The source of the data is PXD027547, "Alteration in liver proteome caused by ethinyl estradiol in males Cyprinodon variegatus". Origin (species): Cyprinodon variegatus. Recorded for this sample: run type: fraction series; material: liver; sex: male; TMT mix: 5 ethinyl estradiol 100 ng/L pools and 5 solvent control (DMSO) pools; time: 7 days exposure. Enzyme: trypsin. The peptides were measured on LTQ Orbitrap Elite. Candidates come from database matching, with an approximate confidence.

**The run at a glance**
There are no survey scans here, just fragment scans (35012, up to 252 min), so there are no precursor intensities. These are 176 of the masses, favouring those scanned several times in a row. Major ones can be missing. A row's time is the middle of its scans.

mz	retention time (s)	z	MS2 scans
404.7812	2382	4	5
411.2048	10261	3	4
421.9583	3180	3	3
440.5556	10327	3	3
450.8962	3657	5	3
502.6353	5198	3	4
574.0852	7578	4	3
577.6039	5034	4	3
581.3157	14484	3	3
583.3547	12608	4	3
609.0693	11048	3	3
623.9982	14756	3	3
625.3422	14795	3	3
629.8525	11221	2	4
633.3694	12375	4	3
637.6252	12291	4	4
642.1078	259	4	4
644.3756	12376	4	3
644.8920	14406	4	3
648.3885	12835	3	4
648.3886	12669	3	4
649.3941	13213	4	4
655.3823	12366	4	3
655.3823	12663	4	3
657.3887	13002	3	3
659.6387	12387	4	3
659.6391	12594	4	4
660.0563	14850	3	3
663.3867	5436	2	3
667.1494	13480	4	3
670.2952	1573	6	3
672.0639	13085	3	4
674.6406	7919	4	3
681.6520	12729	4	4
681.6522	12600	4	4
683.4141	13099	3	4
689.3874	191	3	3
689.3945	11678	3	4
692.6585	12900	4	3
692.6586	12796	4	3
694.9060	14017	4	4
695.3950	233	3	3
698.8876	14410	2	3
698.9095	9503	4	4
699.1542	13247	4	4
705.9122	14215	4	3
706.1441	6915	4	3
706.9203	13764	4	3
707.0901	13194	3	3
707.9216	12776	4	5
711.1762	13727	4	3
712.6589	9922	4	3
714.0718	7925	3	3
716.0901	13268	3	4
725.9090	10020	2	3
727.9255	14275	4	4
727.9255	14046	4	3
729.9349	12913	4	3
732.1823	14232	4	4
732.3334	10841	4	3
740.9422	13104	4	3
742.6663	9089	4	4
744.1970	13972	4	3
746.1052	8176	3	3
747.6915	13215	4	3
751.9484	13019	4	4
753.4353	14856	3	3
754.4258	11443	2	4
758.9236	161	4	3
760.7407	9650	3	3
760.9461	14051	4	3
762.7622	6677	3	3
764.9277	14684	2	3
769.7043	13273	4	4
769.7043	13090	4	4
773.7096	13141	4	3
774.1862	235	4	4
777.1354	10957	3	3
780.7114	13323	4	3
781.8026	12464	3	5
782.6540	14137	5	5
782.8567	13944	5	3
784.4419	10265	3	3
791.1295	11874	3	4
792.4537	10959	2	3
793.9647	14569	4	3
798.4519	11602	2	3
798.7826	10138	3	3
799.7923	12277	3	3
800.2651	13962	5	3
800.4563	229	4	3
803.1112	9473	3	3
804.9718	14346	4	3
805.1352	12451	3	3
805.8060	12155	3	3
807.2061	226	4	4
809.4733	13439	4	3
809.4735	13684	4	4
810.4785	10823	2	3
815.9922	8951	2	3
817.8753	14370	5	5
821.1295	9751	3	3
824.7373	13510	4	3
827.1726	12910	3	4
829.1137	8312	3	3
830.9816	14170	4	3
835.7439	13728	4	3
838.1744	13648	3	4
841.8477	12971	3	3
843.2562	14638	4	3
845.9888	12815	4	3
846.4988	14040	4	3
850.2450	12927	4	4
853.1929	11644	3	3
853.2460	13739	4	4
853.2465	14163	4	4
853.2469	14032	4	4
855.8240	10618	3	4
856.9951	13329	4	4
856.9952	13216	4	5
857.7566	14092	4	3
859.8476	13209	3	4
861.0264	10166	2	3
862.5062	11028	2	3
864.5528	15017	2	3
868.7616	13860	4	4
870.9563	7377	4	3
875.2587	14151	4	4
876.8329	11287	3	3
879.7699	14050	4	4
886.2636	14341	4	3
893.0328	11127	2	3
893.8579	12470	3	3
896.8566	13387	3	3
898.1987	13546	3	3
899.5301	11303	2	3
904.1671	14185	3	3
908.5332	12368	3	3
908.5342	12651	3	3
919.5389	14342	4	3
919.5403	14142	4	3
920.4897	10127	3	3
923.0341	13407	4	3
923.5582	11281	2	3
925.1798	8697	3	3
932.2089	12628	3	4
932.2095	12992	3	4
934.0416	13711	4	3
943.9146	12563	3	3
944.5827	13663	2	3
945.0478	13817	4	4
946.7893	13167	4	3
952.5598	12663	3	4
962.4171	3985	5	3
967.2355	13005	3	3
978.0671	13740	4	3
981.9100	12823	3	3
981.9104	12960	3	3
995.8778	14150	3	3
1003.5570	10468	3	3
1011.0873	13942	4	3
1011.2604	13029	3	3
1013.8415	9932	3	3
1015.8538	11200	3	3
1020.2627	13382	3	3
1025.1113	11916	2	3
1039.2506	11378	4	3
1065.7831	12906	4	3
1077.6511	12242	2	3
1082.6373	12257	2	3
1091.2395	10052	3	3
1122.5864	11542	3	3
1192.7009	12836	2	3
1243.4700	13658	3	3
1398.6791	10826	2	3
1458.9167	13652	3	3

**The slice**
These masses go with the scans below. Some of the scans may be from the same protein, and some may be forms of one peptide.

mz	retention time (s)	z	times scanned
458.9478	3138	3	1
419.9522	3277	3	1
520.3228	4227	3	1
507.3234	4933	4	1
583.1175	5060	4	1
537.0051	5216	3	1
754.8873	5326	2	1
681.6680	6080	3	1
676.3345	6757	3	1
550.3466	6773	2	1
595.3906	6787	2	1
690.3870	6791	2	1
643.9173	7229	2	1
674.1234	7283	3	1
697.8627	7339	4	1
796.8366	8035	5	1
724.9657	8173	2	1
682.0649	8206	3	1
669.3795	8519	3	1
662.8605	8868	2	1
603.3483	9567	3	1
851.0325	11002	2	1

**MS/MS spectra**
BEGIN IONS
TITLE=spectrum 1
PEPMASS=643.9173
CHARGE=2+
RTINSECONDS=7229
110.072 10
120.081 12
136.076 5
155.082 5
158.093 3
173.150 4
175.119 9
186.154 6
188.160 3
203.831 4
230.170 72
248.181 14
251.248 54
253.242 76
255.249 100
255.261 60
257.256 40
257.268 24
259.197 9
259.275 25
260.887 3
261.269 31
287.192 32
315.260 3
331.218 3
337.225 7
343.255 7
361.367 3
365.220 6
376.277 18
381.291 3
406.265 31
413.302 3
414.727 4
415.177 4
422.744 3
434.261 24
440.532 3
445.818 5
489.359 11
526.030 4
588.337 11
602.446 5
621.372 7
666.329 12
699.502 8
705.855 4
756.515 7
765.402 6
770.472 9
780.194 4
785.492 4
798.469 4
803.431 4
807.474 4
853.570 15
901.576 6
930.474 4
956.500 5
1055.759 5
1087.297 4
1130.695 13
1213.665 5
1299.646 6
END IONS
Interpreted peaks: 376.28: y1 | 489.36: y2 | 602.45: y3 | 699.50: y4 | 756.52: y5 | 853.57: y6 | 287.19: b1 | 434.26: b2 | 588.34: b4 | 798.47: b6 | 259.20: a1 | 406.27: a2 | 770.47: a6 | 365.22: int. PGPL | 120.08: F immonium | 230.17: tag ion
Proposed peptide: [+229.1629]-GFPGPLIK[+229.1629]
Probability correct: 99%

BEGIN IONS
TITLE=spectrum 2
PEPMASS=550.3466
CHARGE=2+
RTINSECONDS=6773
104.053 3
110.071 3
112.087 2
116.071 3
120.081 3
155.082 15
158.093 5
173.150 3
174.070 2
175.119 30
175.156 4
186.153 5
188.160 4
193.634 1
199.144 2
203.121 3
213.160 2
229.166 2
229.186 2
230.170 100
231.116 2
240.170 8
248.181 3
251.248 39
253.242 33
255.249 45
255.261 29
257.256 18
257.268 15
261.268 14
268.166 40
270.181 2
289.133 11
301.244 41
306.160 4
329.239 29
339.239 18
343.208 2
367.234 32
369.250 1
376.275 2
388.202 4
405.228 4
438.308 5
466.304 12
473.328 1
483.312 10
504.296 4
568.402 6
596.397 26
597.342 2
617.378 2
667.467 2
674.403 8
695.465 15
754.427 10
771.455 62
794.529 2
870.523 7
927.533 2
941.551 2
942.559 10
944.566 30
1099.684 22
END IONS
Interpreted peaks: 175.12: y1 | 306.16: y2 | 405.23: y3 | 504.30: y4 | 617.38: y5 | 674.40: y6 | 771.46: y7 | 329.24: b1 | 483.31: b3 | 596.40: b4 | 695.47: b5 | 794.53: b6 | 158.09: y1-NH3 | 289.13: y2-NH3 | 388.20: y3-NH3 | 754.43: y7-NH3 | 301.24: a1 | 568.40: a4 | 667.47: a5 | 1099.68: p | 268.17: int. PGL | 270.18: int. GLV | 367.23: int. PGLV | 369.25: int. GLVV | 466.30: int. PGLVV | 597.34: int. PGLVVM | 104.05: M immonium | 112.09: R-NH3 immonium | 230.17: tag ion
Proposed peptide: [+229.1629]-VPGLVVMR
Probability correct: 99%

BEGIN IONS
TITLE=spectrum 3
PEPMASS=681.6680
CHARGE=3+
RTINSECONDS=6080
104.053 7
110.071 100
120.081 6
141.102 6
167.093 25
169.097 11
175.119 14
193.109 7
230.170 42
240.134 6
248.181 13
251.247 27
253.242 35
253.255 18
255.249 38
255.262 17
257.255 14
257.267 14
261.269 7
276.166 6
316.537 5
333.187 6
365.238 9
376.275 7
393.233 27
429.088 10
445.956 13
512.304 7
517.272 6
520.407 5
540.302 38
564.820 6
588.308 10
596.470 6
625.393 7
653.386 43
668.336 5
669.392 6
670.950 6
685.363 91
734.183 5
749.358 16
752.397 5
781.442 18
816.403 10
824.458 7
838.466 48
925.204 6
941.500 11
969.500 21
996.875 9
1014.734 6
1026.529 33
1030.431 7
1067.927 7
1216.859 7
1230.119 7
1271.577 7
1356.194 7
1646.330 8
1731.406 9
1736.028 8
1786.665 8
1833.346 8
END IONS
Interpreted peaks: 175.12: y1 | 276.17: y2 | 749.36: y7 | 393.23: b1 | 540.30: b2 | 653.39: b3 | 781.44: b4 | 838.47: b5 | 969.50: b6 | 1026.53: b7 | 517.27: y5-CH4SO | 588.31: y6-CH4SO | 685.36: y7-CH4SO | 816.40: y8-CH4SO | 365.24: a1 | 512.30: a2 | 625.39: a3 | 141.10: int. PA-CO | 169.10: int. PA | 240.13: int. PAA | 104.05: M immonium | 110.07: H immonium | 120.08: F immonium | 230.17: tag ion
Proposed peptide: [+229.1629]-YFIQGMGHMPAASM[+15.9949]TR
Probability correct: 98%

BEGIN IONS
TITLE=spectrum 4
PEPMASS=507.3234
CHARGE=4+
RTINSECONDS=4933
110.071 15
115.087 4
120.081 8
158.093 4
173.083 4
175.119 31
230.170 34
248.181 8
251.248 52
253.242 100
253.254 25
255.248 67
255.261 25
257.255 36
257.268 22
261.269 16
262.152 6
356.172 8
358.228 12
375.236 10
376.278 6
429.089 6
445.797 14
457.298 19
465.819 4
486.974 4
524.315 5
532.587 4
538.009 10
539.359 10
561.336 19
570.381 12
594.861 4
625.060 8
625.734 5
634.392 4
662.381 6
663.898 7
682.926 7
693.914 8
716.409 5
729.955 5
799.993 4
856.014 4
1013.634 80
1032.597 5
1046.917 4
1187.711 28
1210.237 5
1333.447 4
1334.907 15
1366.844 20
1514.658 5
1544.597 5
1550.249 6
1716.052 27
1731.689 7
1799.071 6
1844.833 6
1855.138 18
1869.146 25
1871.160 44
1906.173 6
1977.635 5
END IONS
Interpreted peaks: 175.12: y1 | 465.82: y6^2+ | 1187.71: y8 | 358.23: b1 | 457.30: b2 | 570.38: b3 | 158.09: y1-NH3 | 663.90: y9-NH3^2+ | 1013.63: p^2+ | 230.17: tag ion
Proposed peptide: [+229.1629]-QVLIRPC[+57.0215]SK[+229.1629]VIVR
Probability correct: 90%

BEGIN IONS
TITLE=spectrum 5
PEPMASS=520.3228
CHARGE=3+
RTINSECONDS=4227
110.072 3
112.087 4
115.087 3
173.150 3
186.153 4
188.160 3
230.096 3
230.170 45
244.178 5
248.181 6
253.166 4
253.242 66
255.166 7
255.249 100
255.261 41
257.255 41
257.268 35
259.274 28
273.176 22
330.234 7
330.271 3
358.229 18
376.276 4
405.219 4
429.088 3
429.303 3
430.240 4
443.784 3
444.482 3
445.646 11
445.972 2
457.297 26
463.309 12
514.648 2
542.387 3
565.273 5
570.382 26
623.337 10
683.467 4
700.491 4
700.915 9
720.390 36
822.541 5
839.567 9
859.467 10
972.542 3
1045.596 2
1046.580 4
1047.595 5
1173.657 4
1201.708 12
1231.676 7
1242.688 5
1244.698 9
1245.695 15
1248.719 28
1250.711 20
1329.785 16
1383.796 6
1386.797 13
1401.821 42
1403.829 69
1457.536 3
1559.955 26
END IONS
Against scan 4, this peptide measures about 467.32 Da lighter. The peaks in common include scan 4's b1, b2 and b3. Shifted by that mass: that scan's y8 to 720.39 (y4 here).
Interpreted peaks: 376.28: y1 | 463.31: y2 | 623.34: y3 | 720.39: y4 | 358.23: b1 | 457.30: b2 | 570.38: b3 | 683.47: b4 | 839.57: b5 | 859.47: y5-NH3 | 430.24: y5-NH3^2+ | 972.54: y6-NH3 | 822.54: b5-NH3 | 330.23: a1 | 429.30: a2 | 542.39: a3 | 514.65: p-NH3^3+ | 112.09: R-NH3 immonium | 230.17: tag ion
Proposed peptide: [+229.1629]-QVLIRPC[+57.0215]SK[+229.1629]
Probability correct: 99%

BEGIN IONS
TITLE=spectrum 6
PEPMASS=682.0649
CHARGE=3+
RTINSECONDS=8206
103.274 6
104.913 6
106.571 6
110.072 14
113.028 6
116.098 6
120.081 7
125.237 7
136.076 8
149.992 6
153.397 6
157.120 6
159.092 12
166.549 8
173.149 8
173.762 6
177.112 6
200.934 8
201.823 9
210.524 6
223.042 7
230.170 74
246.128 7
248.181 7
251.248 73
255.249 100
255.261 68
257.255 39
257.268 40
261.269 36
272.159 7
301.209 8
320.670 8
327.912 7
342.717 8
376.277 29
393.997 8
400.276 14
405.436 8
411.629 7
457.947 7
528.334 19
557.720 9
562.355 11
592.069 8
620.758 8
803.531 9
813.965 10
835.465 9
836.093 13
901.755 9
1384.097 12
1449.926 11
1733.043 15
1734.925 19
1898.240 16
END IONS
Interpreted peaks: 376.28: y1 | 562.36: y2 | 835.47: y4 | 301.21: b1 | 400.28: b2 | 528.33: b3 | 159.09: W immonium | 230.17: tag ion
Proposed peptide: [+229.1629]-AVQLRPDLSC[+57.0215]LWK[+229.1629]
Probability correct: 75%

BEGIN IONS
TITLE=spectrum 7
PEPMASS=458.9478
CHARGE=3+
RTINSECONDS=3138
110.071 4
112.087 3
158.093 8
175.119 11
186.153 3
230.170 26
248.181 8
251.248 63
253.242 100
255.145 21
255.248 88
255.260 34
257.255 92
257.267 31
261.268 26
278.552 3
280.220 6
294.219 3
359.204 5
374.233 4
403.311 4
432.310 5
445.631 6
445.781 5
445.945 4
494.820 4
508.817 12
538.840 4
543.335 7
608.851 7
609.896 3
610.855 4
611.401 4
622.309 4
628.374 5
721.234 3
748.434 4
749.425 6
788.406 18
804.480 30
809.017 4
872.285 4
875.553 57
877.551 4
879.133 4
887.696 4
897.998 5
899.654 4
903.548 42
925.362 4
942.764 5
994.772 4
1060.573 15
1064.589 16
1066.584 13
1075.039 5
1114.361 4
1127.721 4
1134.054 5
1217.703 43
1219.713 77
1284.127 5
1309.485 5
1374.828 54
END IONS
Interpreted peaks: 175.12: y1 | 359.20: y3 | 628.37: y6 | 788.41: y7 | 294.22: b1^2+ | 374.23: b2^2+ | 804.48: b3 | 903.55: b4 | 508.82: b5^2+ | 158.09: y1-NH3 | 255.15: y2-NH3 | 543.34: b6-H2O^2+ | 875.55: a4 | 1374.83: p | 112.09: R-NH3 immonium | 230.17: tag ion
Proposed peptide: [+229.1629]-K[+229.1629]C[+57.0215]GVISPR
Probability correct: 99%

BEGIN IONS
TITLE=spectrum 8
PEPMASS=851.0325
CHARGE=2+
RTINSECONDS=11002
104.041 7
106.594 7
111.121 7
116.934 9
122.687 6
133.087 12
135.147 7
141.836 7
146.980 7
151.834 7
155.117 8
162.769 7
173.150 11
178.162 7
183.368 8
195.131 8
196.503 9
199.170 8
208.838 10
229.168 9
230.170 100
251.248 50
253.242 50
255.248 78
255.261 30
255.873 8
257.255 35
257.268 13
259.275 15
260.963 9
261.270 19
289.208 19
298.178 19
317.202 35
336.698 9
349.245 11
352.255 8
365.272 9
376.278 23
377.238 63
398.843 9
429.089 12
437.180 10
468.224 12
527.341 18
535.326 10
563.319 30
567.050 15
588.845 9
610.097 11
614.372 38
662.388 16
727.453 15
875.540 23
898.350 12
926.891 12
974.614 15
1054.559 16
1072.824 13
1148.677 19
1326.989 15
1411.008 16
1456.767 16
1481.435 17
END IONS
Interpreted peaks: 376.28: y1 | 875.54: y6 | 974.61: y7 | 317.20: b1 | 527.34: b3 | 614.37: b4 | 727.45: b5 | 289.21: a1 | 230.17: tag ion
Proposed peptide: [+229.1629]-SPLSIVTALVDK[+229.1629]
Probability correct: 99%

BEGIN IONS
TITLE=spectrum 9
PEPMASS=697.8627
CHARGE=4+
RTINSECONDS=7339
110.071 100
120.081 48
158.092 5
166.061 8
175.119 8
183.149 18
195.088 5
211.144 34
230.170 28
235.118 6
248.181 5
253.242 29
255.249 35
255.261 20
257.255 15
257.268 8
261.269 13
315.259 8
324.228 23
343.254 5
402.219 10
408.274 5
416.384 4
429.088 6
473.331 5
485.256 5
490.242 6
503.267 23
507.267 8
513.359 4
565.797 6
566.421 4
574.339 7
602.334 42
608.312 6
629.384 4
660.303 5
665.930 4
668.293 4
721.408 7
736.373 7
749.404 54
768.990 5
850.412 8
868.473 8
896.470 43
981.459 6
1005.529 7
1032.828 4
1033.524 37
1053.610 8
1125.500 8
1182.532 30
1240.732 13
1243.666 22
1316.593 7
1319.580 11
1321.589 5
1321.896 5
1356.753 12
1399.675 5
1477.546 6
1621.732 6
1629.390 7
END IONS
Interpreted peaks: 175.12: y1 | 507.27: y4 | 608.31: y5 | 736.37: y6 | 850.41: y7 | 981.46: y8 | 1125.50: y10 | 1182.53: y11 | 1319.58: y12 | 660.30: y12^2+ | 402.22: b2 | 503.27: b3 | 602.33: b4 | 749.40: b5 | 896.47: b6 | 1033.52: b7 | 565.80: b8^2+ | 1243.67: b9 | 1356.75: b10 | 158.09: y1-NH3 | 490.24: y4-NH3 | 485.26: b3-H2O | 574.34: a4 | 721.41: a5 | 868.47: a6 | 1005.53: a7 | 183.15: int. PL-CO | 195.09: int. HG | 211.14: int. PL | 235.12: int. HP | 324.23: int. PLL | 110.07: H immonium | 120.08: F immonium | 230.17: tag ion
Proposed peptide: [+229.1629]-GDTVFFHPLLIHGSGMNQTQGFR
Probability correct: 99%

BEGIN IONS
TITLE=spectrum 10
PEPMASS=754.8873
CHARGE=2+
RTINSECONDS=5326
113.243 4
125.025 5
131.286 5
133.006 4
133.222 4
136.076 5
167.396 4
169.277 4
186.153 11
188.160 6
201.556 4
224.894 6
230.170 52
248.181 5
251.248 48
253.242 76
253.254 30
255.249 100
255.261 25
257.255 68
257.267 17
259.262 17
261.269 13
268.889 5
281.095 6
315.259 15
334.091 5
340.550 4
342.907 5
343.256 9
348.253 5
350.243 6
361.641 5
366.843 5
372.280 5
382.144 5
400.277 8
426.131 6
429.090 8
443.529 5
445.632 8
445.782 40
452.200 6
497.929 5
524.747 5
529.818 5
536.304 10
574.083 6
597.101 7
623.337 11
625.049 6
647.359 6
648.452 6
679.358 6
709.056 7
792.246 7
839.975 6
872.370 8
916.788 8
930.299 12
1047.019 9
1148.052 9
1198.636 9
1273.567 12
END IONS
Interpreted peaks: 536.30: y2 | 623.34: y3 | 343.26: b1 | 400.28: b2 | 315.26: a1 | 372.28: a2 | 136.08: Y immonium | 230.17: tag ion
Proposed peptide: [+229.1629]-IGYC[+57.0215]YSC[+57.0215]K[+229.1629]
Probability correct: 90%

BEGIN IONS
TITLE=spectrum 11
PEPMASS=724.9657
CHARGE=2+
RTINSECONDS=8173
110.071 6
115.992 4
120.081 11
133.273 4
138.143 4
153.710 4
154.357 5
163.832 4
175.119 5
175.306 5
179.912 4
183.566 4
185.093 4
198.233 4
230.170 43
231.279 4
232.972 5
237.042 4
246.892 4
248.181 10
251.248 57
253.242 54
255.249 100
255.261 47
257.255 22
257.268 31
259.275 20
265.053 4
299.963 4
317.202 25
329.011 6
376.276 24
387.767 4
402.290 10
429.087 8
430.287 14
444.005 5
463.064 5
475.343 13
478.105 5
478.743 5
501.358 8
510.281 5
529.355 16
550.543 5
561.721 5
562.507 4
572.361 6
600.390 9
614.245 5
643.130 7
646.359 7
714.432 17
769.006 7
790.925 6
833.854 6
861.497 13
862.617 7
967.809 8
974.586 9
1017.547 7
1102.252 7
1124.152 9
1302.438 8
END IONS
Interpreted peaks: 376.28: y1 | 475.34: y2 | 317.20: b1 | 430.29: b2 | 529.36: b3 | 600.39: b4 | 714.43: b5 | 861.50: b6 | 974.59: b7 | 402.29: a2 | 501.36: a3 | 120.08: F immonium | 230.17: tag ion
Proposed peptide: [+229.1629]-SLVANFIVK[+229.1629]
Probability correct: 50%
Competing matches: [+229.1629]-SIVANFIVK[+229.1629] 50%

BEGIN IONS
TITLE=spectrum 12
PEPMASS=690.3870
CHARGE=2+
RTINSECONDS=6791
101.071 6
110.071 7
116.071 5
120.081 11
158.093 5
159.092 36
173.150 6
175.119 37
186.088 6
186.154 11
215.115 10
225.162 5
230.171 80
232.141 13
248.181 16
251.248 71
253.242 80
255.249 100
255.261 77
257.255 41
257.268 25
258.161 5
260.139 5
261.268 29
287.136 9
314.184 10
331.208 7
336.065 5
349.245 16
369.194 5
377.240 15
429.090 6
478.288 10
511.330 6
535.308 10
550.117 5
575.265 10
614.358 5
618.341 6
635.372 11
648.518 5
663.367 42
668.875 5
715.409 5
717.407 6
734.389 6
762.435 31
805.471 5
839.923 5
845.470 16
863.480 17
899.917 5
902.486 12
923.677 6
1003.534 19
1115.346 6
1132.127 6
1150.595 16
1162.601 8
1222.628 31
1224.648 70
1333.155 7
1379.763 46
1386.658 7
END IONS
Interpreted peaks: 175.12: y1 | 232.14: y2 | 331.21: y3 | 618.34: y5 | 717.41: y6 | 845.47: y7 | 902.49: y8 | 1003.53: y9 | 377.24: b1 | 478.29: b2 | 535.31: b3 | 663.37: b4 | 762.44: b5 | 863.48: b6 | 158.09: y1-NH3 | 215.12: y2-NH3 | 314.18: y3-NH3 | 349.25: a1 | 635.37: a4 | 1379.76: p | 287.14: int. TGQ | 101.07: Q immonium | 120.08: F immonium | 159.09: W immonium | 230.17: tag ion
Proposed peptide: [+229.1629]-FTGQVTWVGR
Probability correct: 99%

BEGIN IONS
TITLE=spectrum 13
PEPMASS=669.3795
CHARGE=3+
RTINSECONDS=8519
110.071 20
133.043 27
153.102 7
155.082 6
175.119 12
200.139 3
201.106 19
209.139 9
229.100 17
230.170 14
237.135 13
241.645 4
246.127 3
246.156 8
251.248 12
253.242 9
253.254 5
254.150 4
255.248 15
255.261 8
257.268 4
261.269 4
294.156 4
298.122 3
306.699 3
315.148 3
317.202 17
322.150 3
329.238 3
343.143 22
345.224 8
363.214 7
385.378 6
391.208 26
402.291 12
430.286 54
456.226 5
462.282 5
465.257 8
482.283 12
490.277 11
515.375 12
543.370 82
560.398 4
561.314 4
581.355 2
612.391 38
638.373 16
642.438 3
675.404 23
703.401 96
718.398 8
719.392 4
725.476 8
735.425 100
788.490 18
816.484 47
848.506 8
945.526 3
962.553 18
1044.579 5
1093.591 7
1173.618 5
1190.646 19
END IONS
Interpreted peaks: 175.12: y1 | 246.16: y2 | 345.22: y3 | 482.28: y4 | 241.65: y4^2+ | 581.36: y5 | 638.37: y6 | 735.43: y7 | 848.51: y8 | 962.55: y9 | 1093.59: y10 | 1190.65: y11 | 317.20: b1 | 430.29: b2 | 543.37: b3 | 703.40: b4 | 816.48: b5 | 1044.58: b7 | 465.26: y4-NH3 | 718.40: y7-NH3 | 945.53: y9-NH3 | 1173.62: y11-NH3 | 402.29: a2 | 515.38: a3 | 675.40: a4 | 788.49: a5 | 155.08: int. PG | 201.11: int. PM-CO | 209.14: int. VH-CO | 229.10: int. PM | 237.14: int. VH | 254.15: int. PGV | 294.16: int. GVH | 343.14: int. PMN | 391.21: int. PGVH | 456.23: int. LPMN | 490.28: int. PGVHV | 561.31: int. PGVHVA | 110.07: H immonium | 133.04: C(cam) immonium | 230.17: tag ion
Proposed peptide: [+229.1629]-SLIC[+57.0215]LPMNLPGVHVAR
Probability correct: 99%

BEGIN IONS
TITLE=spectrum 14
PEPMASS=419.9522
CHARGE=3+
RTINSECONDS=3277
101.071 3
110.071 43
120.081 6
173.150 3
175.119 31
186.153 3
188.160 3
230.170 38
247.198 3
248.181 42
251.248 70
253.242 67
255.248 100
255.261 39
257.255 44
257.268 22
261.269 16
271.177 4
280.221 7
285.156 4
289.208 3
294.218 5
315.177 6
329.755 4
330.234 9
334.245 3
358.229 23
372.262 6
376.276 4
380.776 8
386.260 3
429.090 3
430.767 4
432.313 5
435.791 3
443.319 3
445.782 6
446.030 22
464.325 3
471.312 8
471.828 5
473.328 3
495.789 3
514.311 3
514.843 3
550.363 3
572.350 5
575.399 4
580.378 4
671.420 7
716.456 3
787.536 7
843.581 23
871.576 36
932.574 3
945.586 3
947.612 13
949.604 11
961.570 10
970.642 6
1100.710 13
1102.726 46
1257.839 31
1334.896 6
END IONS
Interpreted peaks: no ion series assigned
Proposed peptide: unidentified

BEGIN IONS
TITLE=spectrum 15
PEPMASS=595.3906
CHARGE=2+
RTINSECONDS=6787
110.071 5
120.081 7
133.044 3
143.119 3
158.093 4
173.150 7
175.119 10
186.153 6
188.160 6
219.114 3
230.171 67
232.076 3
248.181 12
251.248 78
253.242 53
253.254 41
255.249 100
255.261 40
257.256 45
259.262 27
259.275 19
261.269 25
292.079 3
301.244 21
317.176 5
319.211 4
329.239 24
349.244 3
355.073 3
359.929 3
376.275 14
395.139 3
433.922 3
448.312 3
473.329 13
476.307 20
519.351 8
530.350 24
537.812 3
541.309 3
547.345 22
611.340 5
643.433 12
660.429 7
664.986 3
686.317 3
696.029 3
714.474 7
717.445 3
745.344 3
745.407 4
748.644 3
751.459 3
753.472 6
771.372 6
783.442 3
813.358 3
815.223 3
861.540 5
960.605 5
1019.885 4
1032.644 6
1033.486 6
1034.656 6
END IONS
Interpreted peaks: 376.28: y1 | 473.33: y2 | 530.35: y3 | 643.43: y4 | 714.47: y5 | 861.54: y6 | 329.24: b1 | 476.31: b2 | 547.35: b3 | 660.43: b4 | 717.45: b5 | 301.24: a1 | 448.31: a2 | 519.35: a3 | 120.08: F immonium | 230.17: tag ion
Proposed peptide: [+229.1629]-VFAIGPK[+229.1629]
Probability correct: 99%

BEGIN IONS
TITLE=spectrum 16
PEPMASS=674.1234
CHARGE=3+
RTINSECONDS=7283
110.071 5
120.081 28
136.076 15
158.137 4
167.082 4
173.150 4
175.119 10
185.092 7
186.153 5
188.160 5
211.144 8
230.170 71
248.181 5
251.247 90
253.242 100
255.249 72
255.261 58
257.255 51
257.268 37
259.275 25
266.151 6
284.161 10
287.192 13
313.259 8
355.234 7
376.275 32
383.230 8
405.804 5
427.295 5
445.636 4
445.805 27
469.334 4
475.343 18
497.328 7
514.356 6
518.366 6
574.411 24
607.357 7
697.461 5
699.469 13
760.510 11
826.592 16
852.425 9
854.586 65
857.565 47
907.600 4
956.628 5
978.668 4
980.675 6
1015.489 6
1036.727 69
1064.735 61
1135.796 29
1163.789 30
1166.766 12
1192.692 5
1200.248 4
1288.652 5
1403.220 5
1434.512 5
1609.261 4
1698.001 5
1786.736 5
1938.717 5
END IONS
Interpreted peaks: 376.28: y1 | 475.34: y2 | 574.41: y3 | 760.51: y5 | 857.57: y6 | 956.63: y7 | 1166.77: y9 | 287.19: b1 | 497.33: b3 | 854.59: b4 | 1163.79: b7 | 469.33: a3 | 826.59: a4 | 1135.80: a7 | 266.15: int. VPS-H2O | 284.16: int. VPS | 383.23: int. VPSV | 230.17: tag ion
Proposed peptide: [+229.1629]-GPLK[+229.1629]PLVPSVVVK[+229.1629]
Probability correct: 99%

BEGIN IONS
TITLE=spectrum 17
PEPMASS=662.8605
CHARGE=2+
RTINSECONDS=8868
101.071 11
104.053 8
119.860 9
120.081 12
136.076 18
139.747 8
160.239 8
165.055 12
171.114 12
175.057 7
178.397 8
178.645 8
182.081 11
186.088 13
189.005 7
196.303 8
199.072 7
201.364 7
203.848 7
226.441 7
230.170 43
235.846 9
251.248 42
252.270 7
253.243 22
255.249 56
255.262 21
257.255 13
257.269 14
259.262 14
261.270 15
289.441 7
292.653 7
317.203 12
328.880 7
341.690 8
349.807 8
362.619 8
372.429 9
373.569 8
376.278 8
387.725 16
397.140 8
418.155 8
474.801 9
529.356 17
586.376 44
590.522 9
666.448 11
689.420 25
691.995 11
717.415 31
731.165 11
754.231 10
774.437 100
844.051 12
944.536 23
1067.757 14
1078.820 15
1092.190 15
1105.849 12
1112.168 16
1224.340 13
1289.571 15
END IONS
Interpreted peaks: 182.08: y1 | 317.20: b1 | 529.36: b3 | 586.38: b4 | 717.42: b5 | 774.44: b6 | 944.54: b8 | 689.42: a5 | 186.09: int. GAG | 104.05: M immonium | 136.08: Y immonium | 230.17: tag ion
Proposed peptide: [+229.1629]-SVIGMGIGAGAY
Probability correct: 99%

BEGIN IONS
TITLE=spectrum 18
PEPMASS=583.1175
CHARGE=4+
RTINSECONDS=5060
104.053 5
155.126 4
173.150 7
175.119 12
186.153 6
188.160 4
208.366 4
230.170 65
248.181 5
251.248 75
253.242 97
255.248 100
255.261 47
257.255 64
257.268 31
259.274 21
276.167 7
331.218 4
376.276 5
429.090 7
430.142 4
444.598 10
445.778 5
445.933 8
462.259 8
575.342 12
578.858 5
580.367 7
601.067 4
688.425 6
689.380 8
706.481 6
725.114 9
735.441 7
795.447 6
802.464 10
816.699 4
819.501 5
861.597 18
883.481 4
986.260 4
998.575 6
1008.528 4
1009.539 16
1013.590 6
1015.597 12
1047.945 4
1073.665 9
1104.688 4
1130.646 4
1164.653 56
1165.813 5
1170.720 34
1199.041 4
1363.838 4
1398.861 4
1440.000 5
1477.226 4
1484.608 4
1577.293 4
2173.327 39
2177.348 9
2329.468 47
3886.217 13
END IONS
Interpreted peaks: 376.28: y1 | 861.60: y4 | 1073.67: y6 | 1170.72: y7 | 331.22: b1 | 462.26: b2 | 575.34: b3 | 688.43: b4 | 802.46: b5 | 580.37: b6^2+ | 578.86: p-NH3^4+ | 104.05: M immonium | 230.17: tag ion
Proposed peptide: [+229.1629]-TMLINK[+229.1629]PPDAGK[+229.1629]K[+229.1629]
Probability correct: 90%

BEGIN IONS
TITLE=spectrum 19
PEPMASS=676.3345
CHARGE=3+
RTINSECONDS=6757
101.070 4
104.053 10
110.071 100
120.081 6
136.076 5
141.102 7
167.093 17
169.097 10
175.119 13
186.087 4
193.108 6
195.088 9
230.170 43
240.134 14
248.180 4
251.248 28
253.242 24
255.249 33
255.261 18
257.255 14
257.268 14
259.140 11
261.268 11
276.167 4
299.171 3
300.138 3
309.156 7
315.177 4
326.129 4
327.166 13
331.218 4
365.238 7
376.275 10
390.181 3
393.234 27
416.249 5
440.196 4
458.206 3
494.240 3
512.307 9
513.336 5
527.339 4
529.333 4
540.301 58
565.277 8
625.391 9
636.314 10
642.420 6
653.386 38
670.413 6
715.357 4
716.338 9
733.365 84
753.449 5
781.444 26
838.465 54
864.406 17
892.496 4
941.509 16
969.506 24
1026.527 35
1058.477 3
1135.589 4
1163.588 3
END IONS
Compared with scan 3, the neutral mass is about 16.00 Da lighter. Recurring here: that scan's b2, b3, b4, b5, b6, b7, y1 and y2. Shifted by that mass: scan 3's y7 to 733.37.
Interpreted peaks: 175.12: y1 | 276.17: y2 | 494.24: y4 | 565.28: y5 | 636.31: y6 | 733.37: y7 | 864.41: y8 | 1058.48: y10 | 393.23: b1 | 540.30: b2 | 653.39: b3 | 781.44: b4 | 838.47: b5 | 969.51: b6 | 1026.53: b7 | 1163.59: b8 | 259.14: y2-NH3 | 390.18: y3-NH3 | 715.36: y7-H2O | 716.34: y7-NH3 | 365.24: a1 | 512.31: a2 | 625.39: a3 | 753.45: a4 | 941.51: a6 | 1135.59: a8 | 141.10: int. PA-CO | 167.09: int. GH-CO | 169.10: int. PA | 186.09: int. QG | 195.09: int. GH | 240.13: int. PAA | 299.17: int. IQG | 300.14: int. MPA | 326.13: int. MGH | 327.17: int. PAAS | 458.21: int. PAASM | 101.07: Q immonium | 104.05: M immonium | 110.07: H immonium | 120.08: F immonium | 136.08: Y immonium | 230.17: tag ion
Proposed peptide: [+229.1629]-YFIQGMGHMPAASMTR
Probability correct: 99%

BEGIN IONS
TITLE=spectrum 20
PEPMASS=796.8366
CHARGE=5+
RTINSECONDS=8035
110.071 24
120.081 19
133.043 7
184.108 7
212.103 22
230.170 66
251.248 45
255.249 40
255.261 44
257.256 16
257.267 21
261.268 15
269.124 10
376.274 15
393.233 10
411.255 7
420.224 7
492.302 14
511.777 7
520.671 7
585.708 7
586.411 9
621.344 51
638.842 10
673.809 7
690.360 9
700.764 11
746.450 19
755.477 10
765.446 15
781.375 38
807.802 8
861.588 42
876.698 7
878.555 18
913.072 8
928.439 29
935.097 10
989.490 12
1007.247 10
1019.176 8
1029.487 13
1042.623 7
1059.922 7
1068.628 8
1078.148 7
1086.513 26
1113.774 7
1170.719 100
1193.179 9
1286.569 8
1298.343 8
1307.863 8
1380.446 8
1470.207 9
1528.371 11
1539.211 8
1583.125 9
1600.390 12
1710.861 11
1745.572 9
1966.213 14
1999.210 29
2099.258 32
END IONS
Compared with scan 18, this peptide measures about 1650.71 Da heavier. Shared peaks include that scan's y1, y4 and y7.
Interpreted peaks: 376.27: y1 | 861.59: y4 | 1170.72: y7 | 585.71: y10^3+ | 1999.21: y12 | 700.76: y13^3+ | 746.45: y14^3+ | 1600.39: y23^2+ | 393.23: b1 | 492.30: b2 | 621.34: b3 | 781.38: b4 | 928.44: b5 | 1029.49: b6 | 1086.51: b7 | 184.11: int. PN-CO | 212.10: int. PN | 269.12: int. GPN | 110.07: H immonium | 120.08: F immonium | 133.04: C(cam) immonium | 230.17: tag ion
Proposed peptide: [+229.1629]-YVEC[+57.0215]FTGPNIMAMHTMLINK[+229.1629]PPDAGK[+229.1629]K[+229.1629]
Probability correct: 99%

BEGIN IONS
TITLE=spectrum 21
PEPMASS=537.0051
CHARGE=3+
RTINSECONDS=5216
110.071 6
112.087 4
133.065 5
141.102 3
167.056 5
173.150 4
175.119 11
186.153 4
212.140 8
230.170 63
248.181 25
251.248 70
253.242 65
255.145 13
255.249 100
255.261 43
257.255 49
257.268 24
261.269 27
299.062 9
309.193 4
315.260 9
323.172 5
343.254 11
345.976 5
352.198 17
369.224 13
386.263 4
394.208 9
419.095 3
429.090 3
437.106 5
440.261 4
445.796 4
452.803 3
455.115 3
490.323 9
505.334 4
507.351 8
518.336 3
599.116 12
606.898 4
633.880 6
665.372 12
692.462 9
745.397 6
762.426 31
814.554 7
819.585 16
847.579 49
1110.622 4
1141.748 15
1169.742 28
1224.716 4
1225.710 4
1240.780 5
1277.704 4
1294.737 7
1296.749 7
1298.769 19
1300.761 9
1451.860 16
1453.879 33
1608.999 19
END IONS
Interpreted peaks: 175.12: y1 | 369.22: y3 | 440.26: y4 | 665.37: y6 | 762.43: y7 | 633.88: y9^2+ | 343.25: b1 | 490.32: b2 | 847.58: b3 | 1169.74: b6 | 1240.78: b7 | 255.15: y2-NH3 | 352.20: y3-NH3 | 745.40: y7-NH3 | 315.26: a1 | 819.59: a3 | 1141.75: a6 | 1609.00: p | 323.17: int. PPQ | 394.21: int. PPQA | 112.09: R-NH3 immonium | 230.17: tag ion
Proposed peptide: [+229.1629]-LFK[+229.1629]PPQAPPR
Probability correct: 99%

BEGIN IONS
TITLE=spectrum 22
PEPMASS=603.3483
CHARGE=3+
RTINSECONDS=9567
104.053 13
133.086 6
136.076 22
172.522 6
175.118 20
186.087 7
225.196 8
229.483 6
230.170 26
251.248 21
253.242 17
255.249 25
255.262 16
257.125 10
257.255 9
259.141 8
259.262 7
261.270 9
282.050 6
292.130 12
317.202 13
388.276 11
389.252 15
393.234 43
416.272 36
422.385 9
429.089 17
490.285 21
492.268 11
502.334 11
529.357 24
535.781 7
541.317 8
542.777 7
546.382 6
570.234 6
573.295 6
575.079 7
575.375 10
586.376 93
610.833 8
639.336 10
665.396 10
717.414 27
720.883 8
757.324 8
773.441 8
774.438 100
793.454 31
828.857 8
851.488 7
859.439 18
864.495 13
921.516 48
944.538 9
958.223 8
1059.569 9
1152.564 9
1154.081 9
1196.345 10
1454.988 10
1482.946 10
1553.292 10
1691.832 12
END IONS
Against scan 17, this peptide measures about 483.32 Da heavier. Recurring here: scan 17's b1, b3, b4, b5, b6 and b8. Moved by the same mass: scan 17's y1 to 665.40 (y5 here).
Interpreted peaks: 175.12: y1 | 389.25: y3 | 502.33: y4 | 665.40: y5 | 793.45: y7 | 864.50: y8 | 921.52: y9 | 317.20: b1 | 416.27: b2 | 529.36: b3 | 586.38: b4 | 717.41: b5 | 774.44: b6 | 944.54: b8 | 259.14: y2-NH3 | 388.28: a2 | 186.09: int. GAG | 257.13: int. GAGA | 292.13: int. GAY | 104.05: M immonium | 136.08: Y immonium | 230.17: tag ion
Proposed peptide: [+229.1629]-SVIGMGIGAGAYILTR
Probability correct: 99%

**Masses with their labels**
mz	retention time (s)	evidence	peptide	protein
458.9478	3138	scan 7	[+229.1629]-K[+229.1629]C[+57.0215]GVISPR	Small ribosomal subunit protein uS8 (A0A3Q2DCA4)
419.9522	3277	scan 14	unassigned	-
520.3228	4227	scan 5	[+229.1629]-QVLIRPC[+57.0215]SK[+229.1629]	Small ribosomal subunit protein uS8 (A0A3Q2DCA4)
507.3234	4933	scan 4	[+229.1629]-QVLIRPC[+57.0215]SK[+229.1629]VIVR	Small ribosomal subunit protein uS8 (A0A3Q2DCA4)
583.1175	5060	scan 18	[+229.1629]-TMLINK[+229.1629]PPDAGK[+229.1629]K[+229.1629]	Phytanoyl-CoA dioxygenase, peroxisomal (A0A3Q2DMJ9)
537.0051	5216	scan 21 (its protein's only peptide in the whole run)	[+229.1629]-LFK[+229.1629]PPQAPPR	EIF3H (rests on one peptide)
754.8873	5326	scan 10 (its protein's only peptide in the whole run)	[+229.1629]-IGYC[+57.0215]YSC[+57.0215]K[+229.1629]	Uncharacterized protein (A0A3Q2DT04) (rests on one peptide)
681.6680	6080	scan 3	[+229.1629]-YFIQGMGHMPAASM[+15.9949]TR	N-myc downstream regulated 1a (A0A3Q2E1Z3)
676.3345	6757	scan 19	[+229.1629]-YFIQGMGHMPAASMTR	N-myc downstream regulated 1a (A0A3Q2E1Z3)
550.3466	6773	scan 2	[+229.1629]-VPGLVVMR	Phytanoyl-CoA dioxygenase, peroxisomal (A0A3Q2DMJ9)
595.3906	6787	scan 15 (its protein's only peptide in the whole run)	[+229.1629]-VFAIGPK[+229.1629]	VWFA domain-containing protein (A0A3Q2D8W7) (rests on one peptide)
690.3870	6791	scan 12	[+229.1629]-FTGQVTWVGR	Acyl-CoA thioesterase 9, tandem duplicate 1 (A0A3Q2E9E2)
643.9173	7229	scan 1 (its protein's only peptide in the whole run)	[+229.1629]-GFPGPLIK[+229.1629]	Protein transport protein sec16 (A0A3Q2DIP0) (rests on one peptide)
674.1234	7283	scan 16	[+229.1629]-GPLK[+229.1629]PLVPSVVVK[+229.1629]	Cytochrome b-c1 complex subunit Rieske, mitochondrial (A0A3Q2CIU3)
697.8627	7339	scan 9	[+229.1629]-GDTVFFHPLLIHGSGMNQTQGFR	Phytanoyl-CoA dioxygenase, peroxisomal (A0A3Q2DMJ9)
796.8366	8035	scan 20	[+229.1629]-YVEC[+57.0215]FTGPNIMAMHTMLINK[+229.1629]PPDAGK[+229.1629]K[+229.1629]	Phytanoyl-CoA dioxygenase, peroxisomal (A0A3Q2DMJ9)
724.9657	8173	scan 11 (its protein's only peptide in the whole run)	[+229.1629]-SLVANFIVK[+229.1629] (I or L uncertain)	PDS5 cohesin associated factor B (A0A3Q2E7W8) (rests on one peptide)
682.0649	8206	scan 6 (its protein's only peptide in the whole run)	[+229.1629]-AVQLRPDLSC[+57.0215]LWK[+229.1629] (uncertain)	SKI3 subunit of superkiller complex (A0A3Q2CJW7), if the peptide is right (rests on one peptide)
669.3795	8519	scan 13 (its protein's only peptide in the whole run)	[+229.1629]-SLIC[+57.0215]LPMNLPGVHVAR	Zgc:85777 (A0A3Q2GKD6) (rests on one peptide)
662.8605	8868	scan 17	[+229.1629]-SVIGMGIGAGAY	N-myc downstream regulated 1a (A0A3Q2E1Z3)
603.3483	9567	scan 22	[+229.1629]-SVIGMGIGAGAYILTR	N-myc downstream regulated 1a (A0A3Q2E1Z3)
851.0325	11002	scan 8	[+229.1629]-SPLSIVTALVDK[+229.1629]	Acyl-CoA thioesterase 9, tandem duplicate 1 (A0A3Q2E9E2)

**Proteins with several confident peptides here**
- Scans 2, 9, 18 and 20: 4 peptides of Phytanoyl-CoA dioxygenase, peroxisomal (A0A3Q2DMJ9). These scans cover residues 91-98, 138-164 and 249-271 of its 333 residues.
- Scans 3, 17, 19 and 22: 3 peptides of N-myc downstream regulated 1a (A0A3Q2E1Z3). These scans cover residues 130-145 and 304-319 of its 388 residues.
- Scans 4, 5 and 7: 3 peptides of Small ribosomal subunit protein uS8 (A0A3Q2DCA4). These scans cover residues 24-36 and 71-78 of its 130 residues.
- Scans 8 and 12: 2 peptides of Acyl-CoA thioesterase 9, tandem duplicate 1 (A0A3Q2E9E2). These scans cover residues 146-157 and 173-182 of its 434 residues.